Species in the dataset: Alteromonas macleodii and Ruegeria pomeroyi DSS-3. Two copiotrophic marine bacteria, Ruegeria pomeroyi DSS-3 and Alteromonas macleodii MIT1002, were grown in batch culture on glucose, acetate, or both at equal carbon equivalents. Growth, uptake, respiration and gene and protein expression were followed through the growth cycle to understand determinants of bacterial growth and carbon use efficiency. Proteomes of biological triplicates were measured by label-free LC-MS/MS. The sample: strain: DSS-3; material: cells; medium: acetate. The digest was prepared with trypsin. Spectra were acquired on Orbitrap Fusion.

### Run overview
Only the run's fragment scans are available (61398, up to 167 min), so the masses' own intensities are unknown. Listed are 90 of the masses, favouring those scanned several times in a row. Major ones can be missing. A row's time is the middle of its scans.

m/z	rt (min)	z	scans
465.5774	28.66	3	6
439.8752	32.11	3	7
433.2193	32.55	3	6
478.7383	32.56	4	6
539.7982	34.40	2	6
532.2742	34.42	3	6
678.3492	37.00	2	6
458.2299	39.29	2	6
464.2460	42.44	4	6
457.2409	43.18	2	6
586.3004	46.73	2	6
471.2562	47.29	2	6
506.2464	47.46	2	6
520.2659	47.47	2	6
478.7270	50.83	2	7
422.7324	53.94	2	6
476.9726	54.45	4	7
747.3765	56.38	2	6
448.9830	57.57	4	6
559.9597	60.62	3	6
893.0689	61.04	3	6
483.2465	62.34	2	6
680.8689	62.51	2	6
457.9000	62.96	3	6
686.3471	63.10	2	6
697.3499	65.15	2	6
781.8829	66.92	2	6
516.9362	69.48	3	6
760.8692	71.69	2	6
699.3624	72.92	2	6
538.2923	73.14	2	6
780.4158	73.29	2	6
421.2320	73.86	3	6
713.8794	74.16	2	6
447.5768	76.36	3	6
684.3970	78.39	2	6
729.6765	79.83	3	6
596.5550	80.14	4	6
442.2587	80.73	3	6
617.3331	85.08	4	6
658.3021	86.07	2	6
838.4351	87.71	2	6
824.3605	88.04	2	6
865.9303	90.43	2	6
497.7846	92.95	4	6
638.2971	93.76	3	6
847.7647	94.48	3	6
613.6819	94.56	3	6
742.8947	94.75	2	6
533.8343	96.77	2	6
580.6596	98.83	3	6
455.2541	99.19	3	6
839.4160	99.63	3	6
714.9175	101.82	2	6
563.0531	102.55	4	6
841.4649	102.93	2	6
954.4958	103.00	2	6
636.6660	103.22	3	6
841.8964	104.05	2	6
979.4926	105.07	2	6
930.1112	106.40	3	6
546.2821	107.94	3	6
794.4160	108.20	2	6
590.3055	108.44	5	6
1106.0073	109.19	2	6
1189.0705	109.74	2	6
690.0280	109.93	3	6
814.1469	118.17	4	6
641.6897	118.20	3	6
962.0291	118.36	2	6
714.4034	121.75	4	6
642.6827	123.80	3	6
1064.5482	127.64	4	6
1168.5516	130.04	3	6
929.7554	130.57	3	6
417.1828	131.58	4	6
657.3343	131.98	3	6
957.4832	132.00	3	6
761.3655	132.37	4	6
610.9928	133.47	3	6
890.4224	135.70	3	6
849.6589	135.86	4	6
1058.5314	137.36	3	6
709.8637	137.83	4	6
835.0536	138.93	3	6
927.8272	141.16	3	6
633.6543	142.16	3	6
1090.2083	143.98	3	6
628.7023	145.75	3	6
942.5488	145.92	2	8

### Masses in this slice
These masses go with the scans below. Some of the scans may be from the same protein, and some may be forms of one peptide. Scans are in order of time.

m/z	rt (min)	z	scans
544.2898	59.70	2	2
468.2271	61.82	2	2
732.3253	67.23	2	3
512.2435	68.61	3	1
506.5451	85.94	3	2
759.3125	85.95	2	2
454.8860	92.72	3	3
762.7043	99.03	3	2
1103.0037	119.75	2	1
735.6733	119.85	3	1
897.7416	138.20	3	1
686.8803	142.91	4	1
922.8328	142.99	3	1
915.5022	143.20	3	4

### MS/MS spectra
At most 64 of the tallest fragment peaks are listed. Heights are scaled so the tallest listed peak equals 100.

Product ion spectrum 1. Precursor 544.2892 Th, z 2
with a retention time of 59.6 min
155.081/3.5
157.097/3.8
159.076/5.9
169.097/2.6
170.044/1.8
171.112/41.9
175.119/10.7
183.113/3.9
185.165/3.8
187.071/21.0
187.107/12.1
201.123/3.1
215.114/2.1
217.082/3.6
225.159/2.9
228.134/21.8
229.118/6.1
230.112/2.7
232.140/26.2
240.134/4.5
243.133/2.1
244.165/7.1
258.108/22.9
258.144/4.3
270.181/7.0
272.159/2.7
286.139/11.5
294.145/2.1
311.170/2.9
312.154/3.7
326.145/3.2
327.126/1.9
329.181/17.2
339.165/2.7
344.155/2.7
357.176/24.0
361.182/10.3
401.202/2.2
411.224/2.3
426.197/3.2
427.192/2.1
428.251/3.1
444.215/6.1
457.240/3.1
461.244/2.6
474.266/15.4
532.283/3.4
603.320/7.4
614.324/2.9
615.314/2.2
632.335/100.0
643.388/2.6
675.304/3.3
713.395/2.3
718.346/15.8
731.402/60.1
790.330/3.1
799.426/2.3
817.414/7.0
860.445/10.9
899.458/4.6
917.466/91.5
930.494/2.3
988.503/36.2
Call: VAGEVSALEGR, probability 99%
Matched peaks:
- y1, 175.119
- y2, 232.140
- y3, 361.182
- y4, 474.266
- y6, 632.335
- y7, 731.402
- y8, 860.445
- y9, 917.466
- y10, 988.503
- b2, 171.112
- b3, 228.134
- b4, 357.176
- y2-NH3, 215.114
- y3-NH3, 344.155
- y4-NH3, 457.240
- y6-NH3, 615.314
- y7-H2O, 713.395
- y9-H2O, 899.458
- b4-H2O, 339.165
- a4, 329.181
- internal-SA, 159.076
- internal-VS-H2O, 169.097
- internal-GE, 187.071
- internal-VS, 187.107
- internal-EV-CO, 201.123
- internal-EV, 229.118
- internal-VSA-H2O, 240.134
- internal-LE, 243.133
- internal-AGE, 258.108
- internal-VSA, 258.144
- internal-SAL, 272.159
- internal-GEV, 286.139
- internal-SALE, 401.202

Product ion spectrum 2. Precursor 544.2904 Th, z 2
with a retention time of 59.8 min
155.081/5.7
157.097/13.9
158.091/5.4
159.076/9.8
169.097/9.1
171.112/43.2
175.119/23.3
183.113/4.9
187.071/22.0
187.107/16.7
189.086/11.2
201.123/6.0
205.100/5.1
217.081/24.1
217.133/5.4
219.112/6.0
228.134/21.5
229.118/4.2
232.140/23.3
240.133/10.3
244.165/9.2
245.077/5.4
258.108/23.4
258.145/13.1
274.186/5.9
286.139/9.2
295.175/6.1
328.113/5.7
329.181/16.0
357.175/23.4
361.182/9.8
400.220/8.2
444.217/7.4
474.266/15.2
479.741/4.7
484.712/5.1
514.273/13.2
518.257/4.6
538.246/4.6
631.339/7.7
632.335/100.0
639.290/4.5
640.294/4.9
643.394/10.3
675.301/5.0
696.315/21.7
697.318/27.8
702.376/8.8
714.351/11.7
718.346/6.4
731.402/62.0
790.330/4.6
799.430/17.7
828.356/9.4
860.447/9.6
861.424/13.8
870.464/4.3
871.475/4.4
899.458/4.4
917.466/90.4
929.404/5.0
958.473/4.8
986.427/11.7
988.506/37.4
Same precursor as scan 1 and at about the same time. Recurring here: scan 1's y2, y3, y4, y6, y7, y8, y9 and y10.
Call: VAGEVSALEGR, probability 99%
Matched peaks:
- y1, 175.119
- y2, 232.140
- y3, 361.182
- y4, 474.266
- y6, 632.335
- y7, 731.402
- y8, 860.447
- y9, 917.466
- y10, 988.506
- b2, 171.112
- b3, 228.134
- b4, 357.175
- y1-NH3, 158.091
- y9-H2O, 899.458
- a4, 329.181
- internal-SA, 159.076
- internal-VS-H2O, 169.097
- internal-GE, 187.071
- internal-VS, 187.107
- internal-EV-CO, 201.123
- internal-EV, 229.118
- internal-AGE, 258.108
- internal-GEV, 286.139
Further peaks fit a co-eluting peptide: VGTMGTTMMR, charge 2, m/z 542.75; its peaks: b2 157.097, b3 258.145, y4 538.246, y5 639.290, y6 696.315

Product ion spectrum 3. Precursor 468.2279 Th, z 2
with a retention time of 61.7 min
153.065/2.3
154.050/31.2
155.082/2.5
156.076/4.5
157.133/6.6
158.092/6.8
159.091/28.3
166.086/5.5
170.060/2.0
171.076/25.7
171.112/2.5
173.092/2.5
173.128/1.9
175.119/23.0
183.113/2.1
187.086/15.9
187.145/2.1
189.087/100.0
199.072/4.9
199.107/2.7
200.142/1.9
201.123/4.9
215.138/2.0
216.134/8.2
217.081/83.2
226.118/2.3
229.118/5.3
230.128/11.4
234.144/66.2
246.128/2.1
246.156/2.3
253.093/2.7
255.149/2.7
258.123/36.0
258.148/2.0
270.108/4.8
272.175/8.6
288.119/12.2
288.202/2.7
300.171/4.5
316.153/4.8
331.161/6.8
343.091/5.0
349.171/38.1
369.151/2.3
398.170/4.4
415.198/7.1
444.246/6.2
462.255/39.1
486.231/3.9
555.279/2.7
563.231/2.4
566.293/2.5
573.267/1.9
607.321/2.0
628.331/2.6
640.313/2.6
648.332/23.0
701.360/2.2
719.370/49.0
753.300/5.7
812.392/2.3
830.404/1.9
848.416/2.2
Call: SEAWLDSK, probability 99%
Matched peaks:
- y2, 234.144
- y3, 349.171
- y4, 462.255
- y5, 648.332
- y6, 719.370
- y7, 848.416
- b2, 217.081
- b3, 288.119
- y2-H2O, 216.134
- y3-H2O, 331.161
- y4-H2O, 444.246
- y6-H2O, 701.360
- y7-H2O, 830.404
- b2-H2O, 199.072
- b3-H2O, 270.108
- a2, 189.087
- internal-LD-CO, 201.123
- internal-LD, 229.118
- internal-AW-CO, 230.128
- internal-AW, 258.123
- internal-WL-CO, 272.175
- internal-WL, 300.171
- internal-WLD, 415.198
- internal-AWLD, 486.231
- immonium W, 159.091

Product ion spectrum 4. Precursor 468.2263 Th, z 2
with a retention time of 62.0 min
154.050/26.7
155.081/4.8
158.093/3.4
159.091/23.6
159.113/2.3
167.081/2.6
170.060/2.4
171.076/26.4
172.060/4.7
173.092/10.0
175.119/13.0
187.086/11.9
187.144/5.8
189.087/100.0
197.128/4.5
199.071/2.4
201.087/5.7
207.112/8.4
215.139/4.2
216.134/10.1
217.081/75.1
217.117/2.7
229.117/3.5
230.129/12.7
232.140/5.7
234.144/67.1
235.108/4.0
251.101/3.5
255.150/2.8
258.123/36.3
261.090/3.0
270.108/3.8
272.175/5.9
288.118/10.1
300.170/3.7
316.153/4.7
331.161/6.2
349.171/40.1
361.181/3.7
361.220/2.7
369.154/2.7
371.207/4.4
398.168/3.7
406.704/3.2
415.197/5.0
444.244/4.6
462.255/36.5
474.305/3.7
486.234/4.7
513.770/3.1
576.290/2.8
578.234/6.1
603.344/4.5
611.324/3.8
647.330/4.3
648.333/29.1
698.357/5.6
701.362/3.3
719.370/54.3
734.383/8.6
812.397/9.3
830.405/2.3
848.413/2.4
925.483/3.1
The same precursor as scan 3 and at about the same time. The peaks in common include scan 3's b2, b3, y2, y3, y4, y5, y6 and y7.
Call: SEAWLDSK, probability 99%
Matched peaks:
- y2, 234.144
- y3, 349.171
- y4, 462.255
- y5, 648.333
- y6, 719.370
- y7, 848.413
- b2, 217.081
- b3, 288.118
- y2-H2O, 216.134
- y2-NH3, 217.117
- y3-H2O, 331.161
- y4-H2O, 444.244
- y6-H2O, 701.362
- y7-H2O, 830.405
- b2-H2O, 199.071
- b3-H2O, 270.108
- a2, 189.087
- internal-EA-CO, 173.092
- internal-EA, 201.087
- internal-LD, 229.117
- internal-AW-CO, 230.129
- internal-AW, 258.123
- internal-WL-CO, 272.175
- internal-WL, 300.170
- internal-AWL, 371.207
- internal-WLD, 415.197
- internal-AWLD, 486.234
- immonium W, 159.091

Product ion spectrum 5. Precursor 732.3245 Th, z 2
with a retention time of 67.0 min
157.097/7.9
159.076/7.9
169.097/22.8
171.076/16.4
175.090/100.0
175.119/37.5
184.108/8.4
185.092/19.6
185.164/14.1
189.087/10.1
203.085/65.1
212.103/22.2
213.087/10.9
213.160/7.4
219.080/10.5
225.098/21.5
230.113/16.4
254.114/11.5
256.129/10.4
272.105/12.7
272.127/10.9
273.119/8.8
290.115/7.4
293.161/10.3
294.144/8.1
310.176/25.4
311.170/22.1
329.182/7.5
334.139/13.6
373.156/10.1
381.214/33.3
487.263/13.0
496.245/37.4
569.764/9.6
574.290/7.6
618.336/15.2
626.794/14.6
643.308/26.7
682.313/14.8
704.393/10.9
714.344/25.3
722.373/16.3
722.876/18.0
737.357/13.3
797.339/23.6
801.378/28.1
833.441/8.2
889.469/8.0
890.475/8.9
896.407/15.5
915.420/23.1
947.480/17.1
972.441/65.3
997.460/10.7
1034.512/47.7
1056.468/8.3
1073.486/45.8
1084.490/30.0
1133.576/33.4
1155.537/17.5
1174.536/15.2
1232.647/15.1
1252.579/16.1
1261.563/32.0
Call: AMSTTGNSAFDAYK, probability 99%
Matched peaks:
- y2, 310.176
- y3, 381.214
- y4, 496.245
- y5, 643.308
- y6, 714.344
- y7, 801.378
- y8, 915.420
- y9, 972.441
- y10, 1073.486
- y11, 1174.536
- y12, 1261.563
- b2, 203.085
- b3, 290.115
- y10-NH3, 1056.468
- b3-H2O, 272.105
- b4-H2O, 373.156
- a2, 175.090
- internal-TG, 159.076
- internal-ST-H2O, 171.076
- internal-ST, 189.087
- internal-MS, 219.080
- internal-TGN, 273.119
- internal-AFD, 334.139
Further peaks fit a co-eluting peptide: LVPASTVDADSYAR, charge 2, m/z 732.87; its peaks: y1 175.119, b2 213.160, y6 682.313, y7 797.339, y8 896.407, y9 997.460, y10 1084.490, y12 1252.579

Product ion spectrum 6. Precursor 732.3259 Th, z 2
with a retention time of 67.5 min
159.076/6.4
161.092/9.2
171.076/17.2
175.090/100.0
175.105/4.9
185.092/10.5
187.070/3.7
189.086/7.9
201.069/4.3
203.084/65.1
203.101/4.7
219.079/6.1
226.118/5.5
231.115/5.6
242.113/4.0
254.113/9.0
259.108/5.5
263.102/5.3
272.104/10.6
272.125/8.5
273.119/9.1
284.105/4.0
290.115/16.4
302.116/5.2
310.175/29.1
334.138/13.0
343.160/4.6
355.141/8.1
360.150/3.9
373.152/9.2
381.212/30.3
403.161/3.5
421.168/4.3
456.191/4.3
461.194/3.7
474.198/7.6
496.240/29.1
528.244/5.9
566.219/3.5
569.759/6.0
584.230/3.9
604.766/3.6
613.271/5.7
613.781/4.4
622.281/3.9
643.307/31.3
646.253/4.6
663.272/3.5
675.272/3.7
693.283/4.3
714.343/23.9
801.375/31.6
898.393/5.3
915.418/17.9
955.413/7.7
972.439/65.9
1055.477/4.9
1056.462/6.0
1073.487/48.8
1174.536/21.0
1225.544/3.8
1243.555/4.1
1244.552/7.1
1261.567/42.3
The same precursor as scan 5. The peaks in common include scan 5's y5, y6, y7, y8, y9, y10, y11 and y12.
Call: AMSTTGNSAFDAYK, probability 99%
Matched peaks:
- y2, 310.175
- y3, 381.212
- y4, 496.240
- y5, 643.307
- y6, 714.343
- y7, 801.375
- y8, 915.418
- y9, 972.439
- y10, 1073.487
- y11, 1174.536
- y12, 1261.567
- b2, 203.084
- b3, 290.115
- b7, 663.272
- y8-NH3, 898.393
- y9-NH3, 955.413
- y10-H2O, 1055.477
- y10-NH3, 1056.462
- y10-H2O 2+, 528.244
- y12-H2O, 1243.555
- y12-H2O 2+, 622.281
- b3-H2O, 272.104
- b4-H2O, 373.152
- b5-H2O, 474.198
- b7-NH3, 646.253
- a2, 175.090
- internal-TG, 159.076
- internal-ST-CO, 161.092
- internal-ST-H2O, 171.076
- internal-TT-H2O, 185.092
- internal-DA, 187.070
- internal-ST, 189.086
- internal-MS-H2O, 201.069
- internal-TT, 203.101
- internal-MS, 219.079
- internal-FD, 263.102
- internal-TGN, 273.119
- internal-AFD, 334.138
- internal-TGNS, 360.150
- internal-SAFD, 421.168

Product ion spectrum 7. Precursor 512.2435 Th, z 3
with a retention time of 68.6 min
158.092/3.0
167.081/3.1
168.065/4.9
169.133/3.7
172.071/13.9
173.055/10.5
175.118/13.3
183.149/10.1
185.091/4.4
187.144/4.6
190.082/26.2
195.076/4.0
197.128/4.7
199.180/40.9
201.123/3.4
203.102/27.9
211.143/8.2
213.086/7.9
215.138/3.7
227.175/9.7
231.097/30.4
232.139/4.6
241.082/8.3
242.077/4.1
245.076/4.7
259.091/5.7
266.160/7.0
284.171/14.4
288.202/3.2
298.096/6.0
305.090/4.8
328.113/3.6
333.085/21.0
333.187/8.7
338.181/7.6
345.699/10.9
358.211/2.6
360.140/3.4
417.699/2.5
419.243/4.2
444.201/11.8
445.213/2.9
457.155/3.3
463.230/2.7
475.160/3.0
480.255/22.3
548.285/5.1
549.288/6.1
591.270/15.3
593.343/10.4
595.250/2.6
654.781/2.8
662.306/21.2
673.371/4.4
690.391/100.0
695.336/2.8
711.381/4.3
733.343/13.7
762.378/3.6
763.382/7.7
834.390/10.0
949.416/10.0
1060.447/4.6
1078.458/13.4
Call: LLTEEDTAAFC(cam)HK, probability 99%
Matched peaks:
- y2, 284.171
- y3, 444.201
- y4, 591.270
- y5, 662.306
- y6, 733.343
- y7, 834.390
- y7 2+, 417.699
- y8, 949.416
- y9, 1078.458
- y11 2+, 654.781
- b2, 227.175
- y2-H2O, 266.160
- y9-H2O, 1060.447
- y10-H2O 2+, 595.250
- a2, 199.180
- internal-TEE, 360.140

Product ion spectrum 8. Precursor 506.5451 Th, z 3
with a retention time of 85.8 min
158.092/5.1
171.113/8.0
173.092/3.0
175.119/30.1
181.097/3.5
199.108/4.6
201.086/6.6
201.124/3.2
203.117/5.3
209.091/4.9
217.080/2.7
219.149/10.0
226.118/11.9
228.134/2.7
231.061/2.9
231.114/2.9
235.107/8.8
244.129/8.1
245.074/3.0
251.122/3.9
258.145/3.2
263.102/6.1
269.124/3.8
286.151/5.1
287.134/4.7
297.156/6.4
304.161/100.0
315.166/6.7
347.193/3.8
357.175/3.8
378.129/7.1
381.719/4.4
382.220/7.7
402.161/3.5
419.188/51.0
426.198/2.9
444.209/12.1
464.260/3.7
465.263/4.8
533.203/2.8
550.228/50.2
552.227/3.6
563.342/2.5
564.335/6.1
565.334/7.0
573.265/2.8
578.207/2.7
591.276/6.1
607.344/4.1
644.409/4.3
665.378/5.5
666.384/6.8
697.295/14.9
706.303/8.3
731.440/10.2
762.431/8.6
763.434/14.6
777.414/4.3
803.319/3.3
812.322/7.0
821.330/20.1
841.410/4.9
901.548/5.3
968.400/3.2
Call: DKAEFDDFMDER, probability 99%
Matched peaks:
- y1, 175.119
- y2, 304.161
- y3, 419.188
- y4, 550.228
- y5, 697.295
- y6, 812.322
- b2, 244.129
- b3, 315.166
- b4, 444.209
- b5, 591.276
- b6, 706.303
- b7, 821.330
- b8, 968.400
- y1-NH3, 158.092
- y2-H2O, 286.151
- y2-NH3, 287.134
- y3-NH3, 402.161
- y4-NH3, 533.203
- b2-H2O, 226.118
- b3-H2O, 297.156
- b4-H2O, 426.198
- b5-H2O, 573.265
- b7-H2O, 803.319
- internal-AE-CO, 173.092
- internal-AE, 201.086
- internal-DE-CO, 217.080
- internal-DD, 231.061
- internal-FD-CO, 235.107
- internal-DE, 245.074
- internal-FD, 263.102
- internal-FDD, 378.129

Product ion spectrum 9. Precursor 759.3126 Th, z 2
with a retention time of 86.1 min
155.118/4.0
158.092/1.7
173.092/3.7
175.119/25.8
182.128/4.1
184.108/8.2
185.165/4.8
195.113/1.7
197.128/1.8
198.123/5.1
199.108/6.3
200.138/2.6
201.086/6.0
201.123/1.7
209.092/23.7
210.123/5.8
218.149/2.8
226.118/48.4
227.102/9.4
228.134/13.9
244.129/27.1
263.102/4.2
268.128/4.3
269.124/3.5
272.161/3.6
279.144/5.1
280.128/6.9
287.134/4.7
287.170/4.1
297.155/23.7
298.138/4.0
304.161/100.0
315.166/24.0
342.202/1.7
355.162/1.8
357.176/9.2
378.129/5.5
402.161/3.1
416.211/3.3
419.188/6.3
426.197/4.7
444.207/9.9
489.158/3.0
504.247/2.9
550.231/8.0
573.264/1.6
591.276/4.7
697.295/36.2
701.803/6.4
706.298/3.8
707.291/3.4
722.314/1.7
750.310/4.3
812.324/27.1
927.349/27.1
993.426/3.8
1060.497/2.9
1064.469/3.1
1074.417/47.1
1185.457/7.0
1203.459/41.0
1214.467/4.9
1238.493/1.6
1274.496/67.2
Same neutral mass as scan 8, in a different charge state and at about the same time. Shared peaks include scan 8's b5, b6, y1, y2, y3, y4, y5 and y6.
Call: DKAEFDDFMDER, probability 99%
Matched peaks:
- y1, 175.119
- y2, 304.161
- y3, 419.188
- y4, 550.231
- y5, 697.295
- y6, 812.324
- y7, 927.349
- y8, 1074.417
- y9, 1203.459
- y10, 1274.496
- y11 2+, 701.803
- b2, 244.129
- b3, 315.166
- b4, 444.207
- b5, 591.276
- b6, 706.298
- b10, 1214.467
- y1-NH3, 158.092
- y2-NH3, 287.134
- y3-NH3, 402.161
- y9-H2O, 1185.457
- b2-H2O, 226.118
- b2-NH3, 227.102
- b3-H2O, 297.155
- b3-NH3, 298.138
- b4-H2O, 426.197
- b5-H2O, 573.264
- a3, 287.170
- a4, 416.211
- p-H2O 2+, 750.310
- internal-AE-CO, 173.092
- internal-KA, 200.138
- internal-AE, 201.086
- internal-FD, 263.102
- internal-FDD, 378.129

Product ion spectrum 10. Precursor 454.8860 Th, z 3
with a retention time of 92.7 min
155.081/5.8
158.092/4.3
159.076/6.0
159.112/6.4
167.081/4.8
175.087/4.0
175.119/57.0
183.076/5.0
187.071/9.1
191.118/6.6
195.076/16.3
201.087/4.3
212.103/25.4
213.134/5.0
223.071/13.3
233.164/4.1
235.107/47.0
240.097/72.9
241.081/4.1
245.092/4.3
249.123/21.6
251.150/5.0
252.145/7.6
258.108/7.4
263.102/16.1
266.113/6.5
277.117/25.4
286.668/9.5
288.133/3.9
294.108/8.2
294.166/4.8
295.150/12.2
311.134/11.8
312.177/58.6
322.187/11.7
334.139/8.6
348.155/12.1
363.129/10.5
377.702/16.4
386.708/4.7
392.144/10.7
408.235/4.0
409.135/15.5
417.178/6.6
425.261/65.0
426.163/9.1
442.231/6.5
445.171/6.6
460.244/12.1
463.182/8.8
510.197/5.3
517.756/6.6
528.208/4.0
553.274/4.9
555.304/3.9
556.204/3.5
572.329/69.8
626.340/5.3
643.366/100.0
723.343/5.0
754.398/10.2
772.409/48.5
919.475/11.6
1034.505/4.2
Call: EQADFEAFLHR, probability 99%
Matched peaks:
- y1, 175.119
- y2, 312.177
- y3, 425.261
- y3 2+, 213.134
- y4, 572.329
- y4 2+, 286.668
- y5, 643.366
- y5 2+, 322.187
- y6, 772.409
- y6 2+, 386.708
- y7, 919.475
- y7 2+, 460.244
- y8, 1034.505
- y8 2+, 517.756
- y9 2+, 553.274
- b2, 258.108
- y1-NH3, 158.092
- y2-H2O, 294.166
- y2-NH3, 295.150
- y3-NH3, 408.235
- y4-NH3, 555.304
- y5-NH3, 626.340
- y6-H2O, 754.398
- y6-H2O 2+, 377.702
- b2-H2O, 240.097
- b2-NH3, 241.081
- b3-H2O, 311.134
- b4-H2O, 426.163
- internal-AD-CO, 159.076
- internal-EA-H2O, 183.076
- internal-AD, 187.071
- internal-EA, 201.087
- internal-DF-CO, 235.107
- internal-FE-CO, 249.123
- internal-LH, 251.150
- internal-DF, 263.102
- internal-FE, 277.117
- internal-ADF, 334.139
- internal-FEA, 348.155
- internal-DFE, 392.144
- internal-ADFE, 463.182

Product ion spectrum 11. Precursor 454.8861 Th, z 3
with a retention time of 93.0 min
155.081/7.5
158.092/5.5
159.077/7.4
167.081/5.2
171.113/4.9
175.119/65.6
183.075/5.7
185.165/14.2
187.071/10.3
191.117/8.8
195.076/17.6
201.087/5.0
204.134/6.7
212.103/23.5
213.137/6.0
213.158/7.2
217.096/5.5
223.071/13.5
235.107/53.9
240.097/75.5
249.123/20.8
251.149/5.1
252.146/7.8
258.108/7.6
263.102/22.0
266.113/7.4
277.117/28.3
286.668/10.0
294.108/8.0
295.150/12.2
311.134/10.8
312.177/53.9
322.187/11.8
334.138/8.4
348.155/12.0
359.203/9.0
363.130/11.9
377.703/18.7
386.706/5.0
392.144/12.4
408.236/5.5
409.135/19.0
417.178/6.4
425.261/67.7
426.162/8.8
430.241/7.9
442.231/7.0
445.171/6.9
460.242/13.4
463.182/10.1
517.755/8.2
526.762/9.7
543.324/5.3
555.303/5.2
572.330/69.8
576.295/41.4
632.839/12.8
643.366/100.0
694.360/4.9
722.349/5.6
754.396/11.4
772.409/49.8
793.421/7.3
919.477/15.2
The same precursor as scan 10 and at about the same time. Shared peaks include scan 10's y4 2+, y5, y5 2+, y6, y6 2+, y7, y7 2+ and y8 2+.
Call: EQADFEAFLHR, probability 99%
Matched peaks:
- y1, 175.119
- y2, 312.177
- y3, 425.261
- y3 2+, 213.137
- y4, 572.330
- y4 2+, 286.668
- y5, 643.366
- y5 2+, 322.187
- y6, 772.409
- y6 2+, 386.706
- y7, 919.477
- y7 2+, 460.242
- y8 2+, 517.755
- b2, 258.108
- y1-NH3, 158.092
- y2-NH3, 295.150
- y3-NH3, 408.236
- y4-NH3, 555.303
- y6-H2O, 754.396
- y6-H2O 2+, 377.703
- b2-H2O, 240.097
- b3-H2O, 311.134
- b4-H2O, 426.162
- internal-AD-CO, 159.077
- internal-EA-H2O, 183.075
- internal-AD, 187.071
- internal-EA, 201.087
- internal-DF-CO, 235.107
- internal-FE-CO, 249.123
- internal-LH, 251.149
- internal-DF, 263.102
- internal-FE, 277.117
- internal-ADF, 334.138
- internal-FEA, 348.155
- internal-DFE, 392.144
- internal-ADFE, 463.182

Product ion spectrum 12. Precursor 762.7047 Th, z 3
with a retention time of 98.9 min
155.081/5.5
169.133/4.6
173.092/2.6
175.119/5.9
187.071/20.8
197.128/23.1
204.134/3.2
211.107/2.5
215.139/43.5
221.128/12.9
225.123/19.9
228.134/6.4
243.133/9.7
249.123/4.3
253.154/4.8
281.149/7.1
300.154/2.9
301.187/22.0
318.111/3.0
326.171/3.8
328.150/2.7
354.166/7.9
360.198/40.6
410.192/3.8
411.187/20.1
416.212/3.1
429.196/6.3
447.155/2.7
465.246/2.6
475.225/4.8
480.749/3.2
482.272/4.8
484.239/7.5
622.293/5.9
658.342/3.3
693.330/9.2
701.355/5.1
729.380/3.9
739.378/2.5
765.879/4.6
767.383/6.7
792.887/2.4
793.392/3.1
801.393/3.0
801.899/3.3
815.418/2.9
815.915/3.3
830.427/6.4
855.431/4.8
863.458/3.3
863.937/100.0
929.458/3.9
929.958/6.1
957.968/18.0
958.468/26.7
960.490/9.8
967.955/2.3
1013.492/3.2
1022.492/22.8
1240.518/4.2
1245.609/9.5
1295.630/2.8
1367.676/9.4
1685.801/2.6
Call: EIEGMPVERPGMPGIAFDAGGR, probability 99%
Matched peaks:
- y1, 175.119
- y4, 360.198
- y5, 475.225
- y6, 622.293
- y7, 693.330
- y10, 960.490
- y10 2+, 480.749
- y13, 1245.609
- y14 2+, 701.355
- y15 2+, 765.879
- y16 2+, 815.418
- y17 2+, 863.937
- y18 2+, 929.458
- y19 2+, 957.968
- y20 2+, 1022.492
- b2, 243.133
- b4, 429.196
- y17-NH3 2+, 855.431
- y20-H2O 2+, 1013.492
- b2-H2O, 225.123
- b3-H2O, 354.166
- b4-H2O, 411.187
- a2, 215.139
- internal-PG, 155.081
- internal-PV-CO, 169.133
- internal-EG, 187.071
- internal-PV, 197.128
- internal-IEG, 300.154
- internal-EGM, 318.111
- internal-PVE, 326.171
- internal-PVER, 482.272
- y16 2+ isotope, 815.915
- y18 2+ isotope, 929.958
- y19 2+ isotope, 958.468

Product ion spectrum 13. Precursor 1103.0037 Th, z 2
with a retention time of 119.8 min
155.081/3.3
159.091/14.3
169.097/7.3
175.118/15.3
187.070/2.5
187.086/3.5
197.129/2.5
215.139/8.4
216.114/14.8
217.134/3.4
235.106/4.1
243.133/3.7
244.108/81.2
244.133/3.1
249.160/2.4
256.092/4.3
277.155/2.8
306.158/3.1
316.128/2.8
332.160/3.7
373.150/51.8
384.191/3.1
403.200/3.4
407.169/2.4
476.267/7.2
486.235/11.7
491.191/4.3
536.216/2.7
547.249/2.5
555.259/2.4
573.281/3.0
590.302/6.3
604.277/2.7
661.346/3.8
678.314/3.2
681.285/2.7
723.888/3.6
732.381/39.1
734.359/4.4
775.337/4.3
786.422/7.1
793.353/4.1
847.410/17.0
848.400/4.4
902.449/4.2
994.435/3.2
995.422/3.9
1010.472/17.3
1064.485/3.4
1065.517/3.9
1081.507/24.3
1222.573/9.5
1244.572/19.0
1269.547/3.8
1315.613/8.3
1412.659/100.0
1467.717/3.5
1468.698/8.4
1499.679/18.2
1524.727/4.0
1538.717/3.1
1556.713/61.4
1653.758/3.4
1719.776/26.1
Call: GWELYGSPAYAYDAANGIMR, probability 99%
Matched peaks:
- y1, 175.118
- y2, 306.158
- y4, 476.267
- y5, 590.302
- y6, 661.346
- y7, 732.381
- y8, 847.410
- y9, 1010.472
- y10, 1081.507
- y11, 1244.572
- y12, 1315.613
- y13, 1412.659
- y14, 1499.679
- y15, 1556.713
- y16, 1719.776
- b2, 244.108
- b3, 373.150
- b4, 486.235
- b7, 793.353
- y5-NH3, 573.281
- y10-NH3, 1064.485
- y15-H2O, 1538.717
- b7-H2O, 775.337
- a2, 216.114
- internal-PA, 169.097
- internal-DA, 187.070
- internal-EL-CO, 215.139
- internal-AY, 235.106
- internal-EL, 243.133
- internal-LY-CO, 249.160
- internal-LY, 277.155
- internal-WE, 316.128
- internal-PAY, 332.160
- internal-PAYA, 403.200
- internal-PAYAYD, 681.285
- immonium W, 159.091

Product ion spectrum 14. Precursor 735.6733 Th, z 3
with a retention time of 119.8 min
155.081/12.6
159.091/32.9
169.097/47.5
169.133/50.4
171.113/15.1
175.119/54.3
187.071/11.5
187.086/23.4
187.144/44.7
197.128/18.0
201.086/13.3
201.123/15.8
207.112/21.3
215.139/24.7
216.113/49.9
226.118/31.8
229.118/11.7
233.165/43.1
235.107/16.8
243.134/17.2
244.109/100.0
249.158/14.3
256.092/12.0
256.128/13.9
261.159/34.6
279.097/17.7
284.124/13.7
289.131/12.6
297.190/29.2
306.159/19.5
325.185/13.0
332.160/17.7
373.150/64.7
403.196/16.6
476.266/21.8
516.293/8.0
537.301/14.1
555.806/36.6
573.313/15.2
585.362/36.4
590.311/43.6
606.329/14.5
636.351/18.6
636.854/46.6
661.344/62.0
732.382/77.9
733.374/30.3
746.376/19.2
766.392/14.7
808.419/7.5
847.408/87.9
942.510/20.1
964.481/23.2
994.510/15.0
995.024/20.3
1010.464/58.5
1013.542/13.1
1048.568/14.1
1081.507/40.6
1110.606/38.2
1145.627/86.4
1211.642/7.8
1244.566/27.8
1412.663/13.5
Same neutral mass as scan 13, in a different charge state and at about the same time. Recurring here: that scan's y5, y6, y7, y8, y9, y10, y11 and y13.
Call: GWELYGSPAYAYDAANGIMR, probability 99%
Matched peaks:
- y1, 175.119
- y2, 306.159
- y4, 476.266
- y5, 590.311
- y6, 661.344
- y7, 732.382
- y8, 847.408
- y9, 1010.464
- y10, 1081.507
- y11, 1244.566
- y13, 1412.663
- b2, 244.109
- b3, 373.150
- y2-NH3, 289.131
- a2, 216.113
- internal-PA, 169.097
- internal-GI, 171.113
- internal-DA, 187.071
- internal-AY-CO, 207.112
- internal-EL-CO, 215.139
- internal-AY, 235.107
- internal-EL, 243.134
- internal-SPA, 256.128
- internal-YD, 279.097
- internal-PAY, 332.160
- internal-PAYA, 403.196
- immonium W, 159.091

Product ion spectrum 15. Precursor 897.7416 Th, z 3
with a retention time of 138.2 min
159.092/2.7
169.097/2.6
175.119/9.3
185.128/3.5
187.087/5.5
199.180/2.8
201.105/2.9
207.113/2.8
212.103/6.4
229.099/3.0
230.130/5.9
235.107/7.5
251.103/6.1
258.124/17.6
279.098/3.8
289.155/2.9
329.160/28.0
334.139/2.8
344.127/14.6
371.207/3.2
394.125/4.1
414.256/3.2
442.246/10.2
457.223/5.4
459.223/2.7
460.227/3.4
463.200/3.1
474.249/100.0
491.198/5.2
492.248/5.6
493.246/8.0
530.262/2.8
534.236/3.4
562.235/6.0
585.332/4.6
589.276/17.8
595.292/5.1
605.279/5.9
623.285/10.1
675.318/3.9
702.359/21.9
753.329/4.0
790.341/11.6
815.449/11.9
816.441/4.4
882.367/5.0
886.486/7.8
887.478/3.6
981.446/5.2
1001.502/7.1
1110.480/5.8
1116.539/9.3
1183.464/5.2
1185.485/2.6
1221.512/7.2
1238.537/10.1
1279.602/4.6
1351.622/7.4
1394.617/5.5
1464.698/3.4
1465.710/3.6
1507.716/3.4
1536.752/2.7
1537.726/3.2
Call: YAMTGVPMDFALDYDDALIDPAMR, probability 99%
Matched peaks:
- y1, 175.119
- y4, 474.249
- y5, 589.276
- y6, 702.359
- y7, 815.449
- y8, 886.486
- y9, 1001.502
- y10, 1116.539
- y11, 1279.602
- y12, 1394.617
- y13, 1507.716
- b2, 235.107
- b6, 623.285
- y4-NH3, 457.223
- y9-H2O 2+, 492.248
- b6-H2O, 605.279
- a2, 207.113
- a6, 595.292
- internal-PA, 169.097
- internal-AL, 185.128
- internal-PM-CO, 201.105
- internal-PM, 229.099
- internal-DY-CO, 251.103
- internal-DY, 279.098
- internal-DFA, 334.139
- internal-PMD, 344.127
- internal-DYD, 394.125
- internal-PMDF, 491.198
- internal-PMDFA, 562.235
- internal-PMDFAL, 675.318
Further peaks fit a co-eluting peptide: AWALIQEVEEMGGMTK, charge 2, m/z 896.93; its peaks: b2 258.124, b3 329.160, b4 442.246, y5 493.246, y7 753.329, y8 882.367, y10 1110.480, y11 1238.537, y12 1351.622, y13 1464.698

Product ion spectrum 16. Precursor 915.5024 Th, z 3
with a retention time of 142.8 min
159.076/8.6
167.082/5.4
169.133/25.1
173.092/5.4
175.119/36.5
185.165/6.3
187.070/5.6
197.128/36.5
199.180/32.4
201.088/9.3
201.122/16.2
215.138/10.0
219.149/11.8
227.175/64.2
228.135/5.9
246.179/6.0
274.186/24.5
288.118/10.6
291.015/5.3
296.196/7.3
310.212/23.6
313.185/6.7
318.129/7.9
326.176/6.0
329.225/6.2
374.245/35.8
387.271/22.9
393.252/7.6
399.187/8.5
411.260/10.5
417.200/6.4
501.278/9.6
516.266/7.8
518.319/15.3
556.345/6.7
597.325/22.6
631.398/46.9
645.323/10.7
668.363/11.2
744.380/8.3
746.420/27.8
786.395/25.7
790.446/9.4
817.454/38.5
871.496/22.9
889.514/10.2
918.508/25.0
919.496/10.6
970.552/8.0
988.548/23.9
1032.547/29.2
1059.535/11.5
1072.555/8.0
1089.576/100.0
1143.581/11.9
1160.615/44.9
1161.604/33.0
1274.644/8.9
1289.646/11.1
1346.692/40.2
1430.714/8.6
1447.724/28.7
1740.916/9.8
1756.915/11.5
Call: LLFVTDTVVPVLTGEAGNTADLMLVR, probability 99%
Matched peaks:
- y1, 175.119
- y2, 274.186
- y3, 387.271
- y4, 518.319
- y5, 631.398
- y6, 746.420
- y7, 817.454
- y8, 918.508
- y9, 1032.547
- y10, 1089.576
- y11, 1160.615
- y12, 1289.646
- y12 2+, 645.323
- y13, 1346.692
- y14, 1447.724
- y17, 1756.915
- b2, 227.175
- b3, 374.245
- b7, 790.446
- b8, 889.514
- y4-NH3, 501.278
- y10-NH3, 1072.555
- y11-NH3, 1143.581
- y14-NH3, 1430.714
- y18-H2O 2+, 919.496
- b5-H2O, 556.345
- b8-H2O, 871.496
- b9-H2O, 970.552
- a2, 199.180
- internal-TG, 159.076
- internal-VP-CO, 169.133
- internal-TA, 173.092
- internal-GE, 187.070
- internal-VP, 197.128
- internal-EA, 201.088
- internal-VT, 201.122
- internal-LT, 215.138
- internal-TGE, 288.118
- internal-VVP, 296.196
- internal-PVL, 310.212
- internal-TDT, 318.129
- internal-PVLT, 411.260
- internal-VTDT, 417.200
- internal-PVLTGE, 597.325

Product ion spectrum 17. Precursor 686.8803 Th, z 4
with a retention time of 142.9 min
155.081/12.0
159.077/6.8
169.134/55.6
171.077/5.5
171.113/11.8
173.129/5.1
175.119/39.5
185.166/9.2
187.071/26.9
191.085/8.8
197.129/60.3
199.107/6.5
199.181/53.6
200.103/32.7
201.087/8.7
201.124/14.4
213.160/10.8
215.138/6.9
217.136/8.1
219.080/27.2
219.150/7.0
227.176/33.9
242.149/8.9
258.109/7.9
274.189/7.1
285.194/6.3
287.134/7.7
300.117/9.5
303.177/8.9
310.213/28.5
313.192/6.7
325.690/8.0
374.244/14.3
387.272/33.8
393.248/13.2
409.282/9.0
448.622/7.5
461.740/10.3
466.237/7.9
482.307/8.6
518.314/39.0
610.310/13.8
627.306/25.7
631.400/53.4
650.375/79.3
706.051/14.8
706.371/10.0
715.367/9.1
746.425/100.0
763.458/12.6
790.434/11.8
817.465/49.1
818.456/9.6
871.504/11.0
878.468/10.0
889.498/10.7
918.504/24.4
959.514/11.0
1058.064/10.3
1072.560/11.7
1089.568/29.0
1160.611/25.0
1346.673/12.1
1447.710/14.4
The same neutral mass as scan 16, in a different charge state and at about the same time. Shared peaks include that scan's y5, y6, y7, y8, y10, y11, y13 and y14.
Call: LLFVTDTVVPVLTGEAGNTADLMLVR, probability 99%
Matched peaks:
- y1, 175.119
- y2, 274.189
- y3, 387.272
- y4, 518.314
- y5, 631.400
- y6, 746.425
- y7, 817.465
- y8, 918.504
- y10, 1089.568
- y11, 1160.611
- y13, 1346.673
- y14, 1447.710
- b2, 227.176
- b3, 374.244
- b7, 790.434
- b8, 889.498
- y10-NH3, 1072.560
- y14-H2O 2+, 715.367
- b8-H2O, 871.504
- a2, 199.181
- internal-TG, 159.077
- internal-VP-CO, 169.134
- internal-VT-CO, 173.129
- internal-VL-CO, 185.166
- internal-GE, 187.071
- internal-VP, 197.129
- internal-EA, 201.087
- internal-VT, 201.124
- internal-VL, 213.160
- internal-LT, 215.138
- internal-GEA, 258.109
- internal-NTA, 287.134
- internal-PVL, 310.213
- internal-VPVL, 409.282
Further peaks fit a co-eluting peptide: AGALSMVPTTSSATHLIDEVLPHLAGR, charge 4, m/z 686.86; its peaks: b3 200.103, y3 303.177, y6 650.375, y7 763.458

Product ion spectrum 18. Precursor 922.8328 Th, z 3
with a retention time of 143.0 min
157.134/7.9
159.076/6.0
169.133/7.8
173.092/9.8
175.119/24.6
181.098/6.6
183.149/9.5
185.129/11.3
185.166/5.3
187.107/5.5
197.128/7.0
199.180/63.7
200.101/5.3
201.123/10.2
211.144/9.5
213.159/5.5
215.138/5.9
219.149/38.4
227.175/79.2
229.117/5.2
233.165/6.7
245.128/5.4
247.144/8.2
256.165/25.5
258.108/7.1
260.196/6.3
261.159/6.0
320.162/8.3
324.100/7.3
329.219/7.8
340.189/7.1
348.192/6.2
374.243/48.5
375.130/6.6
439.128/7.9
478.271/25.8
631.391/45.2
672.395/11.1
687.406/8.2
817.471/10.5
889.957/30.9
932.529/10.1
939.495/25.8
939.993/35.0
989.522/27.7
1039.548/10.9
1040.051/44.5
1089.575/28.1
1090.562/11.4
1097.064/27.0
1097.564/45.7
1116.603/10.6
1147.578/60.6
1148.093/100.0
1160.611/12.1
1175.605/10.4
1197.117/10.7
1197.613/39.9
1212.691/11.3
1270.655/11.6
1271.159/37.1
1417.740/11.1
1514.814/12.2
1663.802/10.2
Call: LLFVTDTVVPVLTGEAGNTADLMLVR and a sodium ion in place of a proton (+21.982 Da), position not fixed by the fragments, probability 40%
Matched peaks:
- y1, 175.119
- y5, 631.391
- y7, 817.471
- y10, 1089.575
- y11, 1160.611
- y17 2+, 889.957
- y18 2+, 939.495
- y20 2+, 1039.548
- y21 2+, 1097.064
- y22 2+, 1147.578
- y23 2+, 1197.117
- y24 2+, 1270.655
- b2, 227.175
- b3, 374.243
- a2, 199.180
- internal-FVT, 348.192
- y18 2+ isotope, 939.993
- y21 2+ isotope, 1097.564

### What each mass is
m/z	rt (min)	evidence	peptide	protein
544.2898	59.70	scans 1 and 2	VAGEVSALEGR	DUF306 domain-containing protein (Q5LP97)
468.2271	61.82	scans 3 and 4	SEAWLDSK	DUF2852 domain-containing protein (Q5LQC5)
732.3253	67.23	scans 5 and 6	AMSTTGNSAFDAYK	DUF2852 domain-containing protein (Q5LQC5)
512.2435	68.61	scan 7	LLTEEDTAAFC(cam)HK	DUF1737 domain-containing protein (Q5LXD6)
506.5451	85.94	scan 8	DKAEFDDFMDER	DUF2852 domain-containing protein (Q5LQC5)
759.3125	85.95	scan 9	DKAEFDDFMDER	DUF2852 domain-containing protein (Q5LQC5)
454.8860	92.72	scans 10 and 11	EQADFEAFLHR	DUF2852 domain-containing protein (Q5LQC5)
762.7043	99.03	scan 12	EIEGMPVERPGMPGIAFDAGGR	DUF306 domain-containing protein (Q5LP97)
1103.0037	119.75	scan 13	GWELYGSPAYAYDAANGIMR	DUF1737 domain-containing protein (Q5LXD6)
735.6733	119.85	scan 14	GWELYGSPAYAYDAANGIMR	DUF1737 domain-containing protein (Q5LXD6)
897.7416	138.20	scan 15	YAMTGVPMDFALDYDDALIDPAMR	DUF306 domain-containing protein (Q5LP97)
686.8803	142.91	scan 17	LLFVTDTVVPVLTGEAGNTADLMLVR	DUF306 domain-containing protein (Q5LP97)
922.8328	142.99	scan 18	LLFVTDTVVPVLTGEAGNTADLMLVR with a sodium ion in place of a proton (+21.982 Da) (unlocalised) (only a guess)	DUF306 domain-containing protein (Q5LP97), if the peptide is right
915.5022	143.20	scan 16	LLFVTDTVVPVLTGEAGNTADLMLVR	DUF306 domain-containing protein (Q5LP97)

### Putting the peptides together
- Scans 1, 2, 12, 15, 16 and 17: 4 peptides of DUF306 domain-containing protein (SPO2951, Q5LP97). These scans cover residues 81-104, 117-153 and 159-180 of its 259 residues. Scan 18 may belong here too.
- Scans 3, 4, 5, 6, 8, 9, 10 and 11: 4 peptides of DUF2852 domain-containing protein (SPO2567, Q5LQC5). These scans cover residues 20-27, 78-91, 101-111 and 117-128 of its 149 residues.
- Scans 7, 13 and 14: 2 peptides of DUF1737 domain-containing protein (SPO0354, Q5LXD6). These scans cover residues 7-19 and 27-46 of its 68 residues.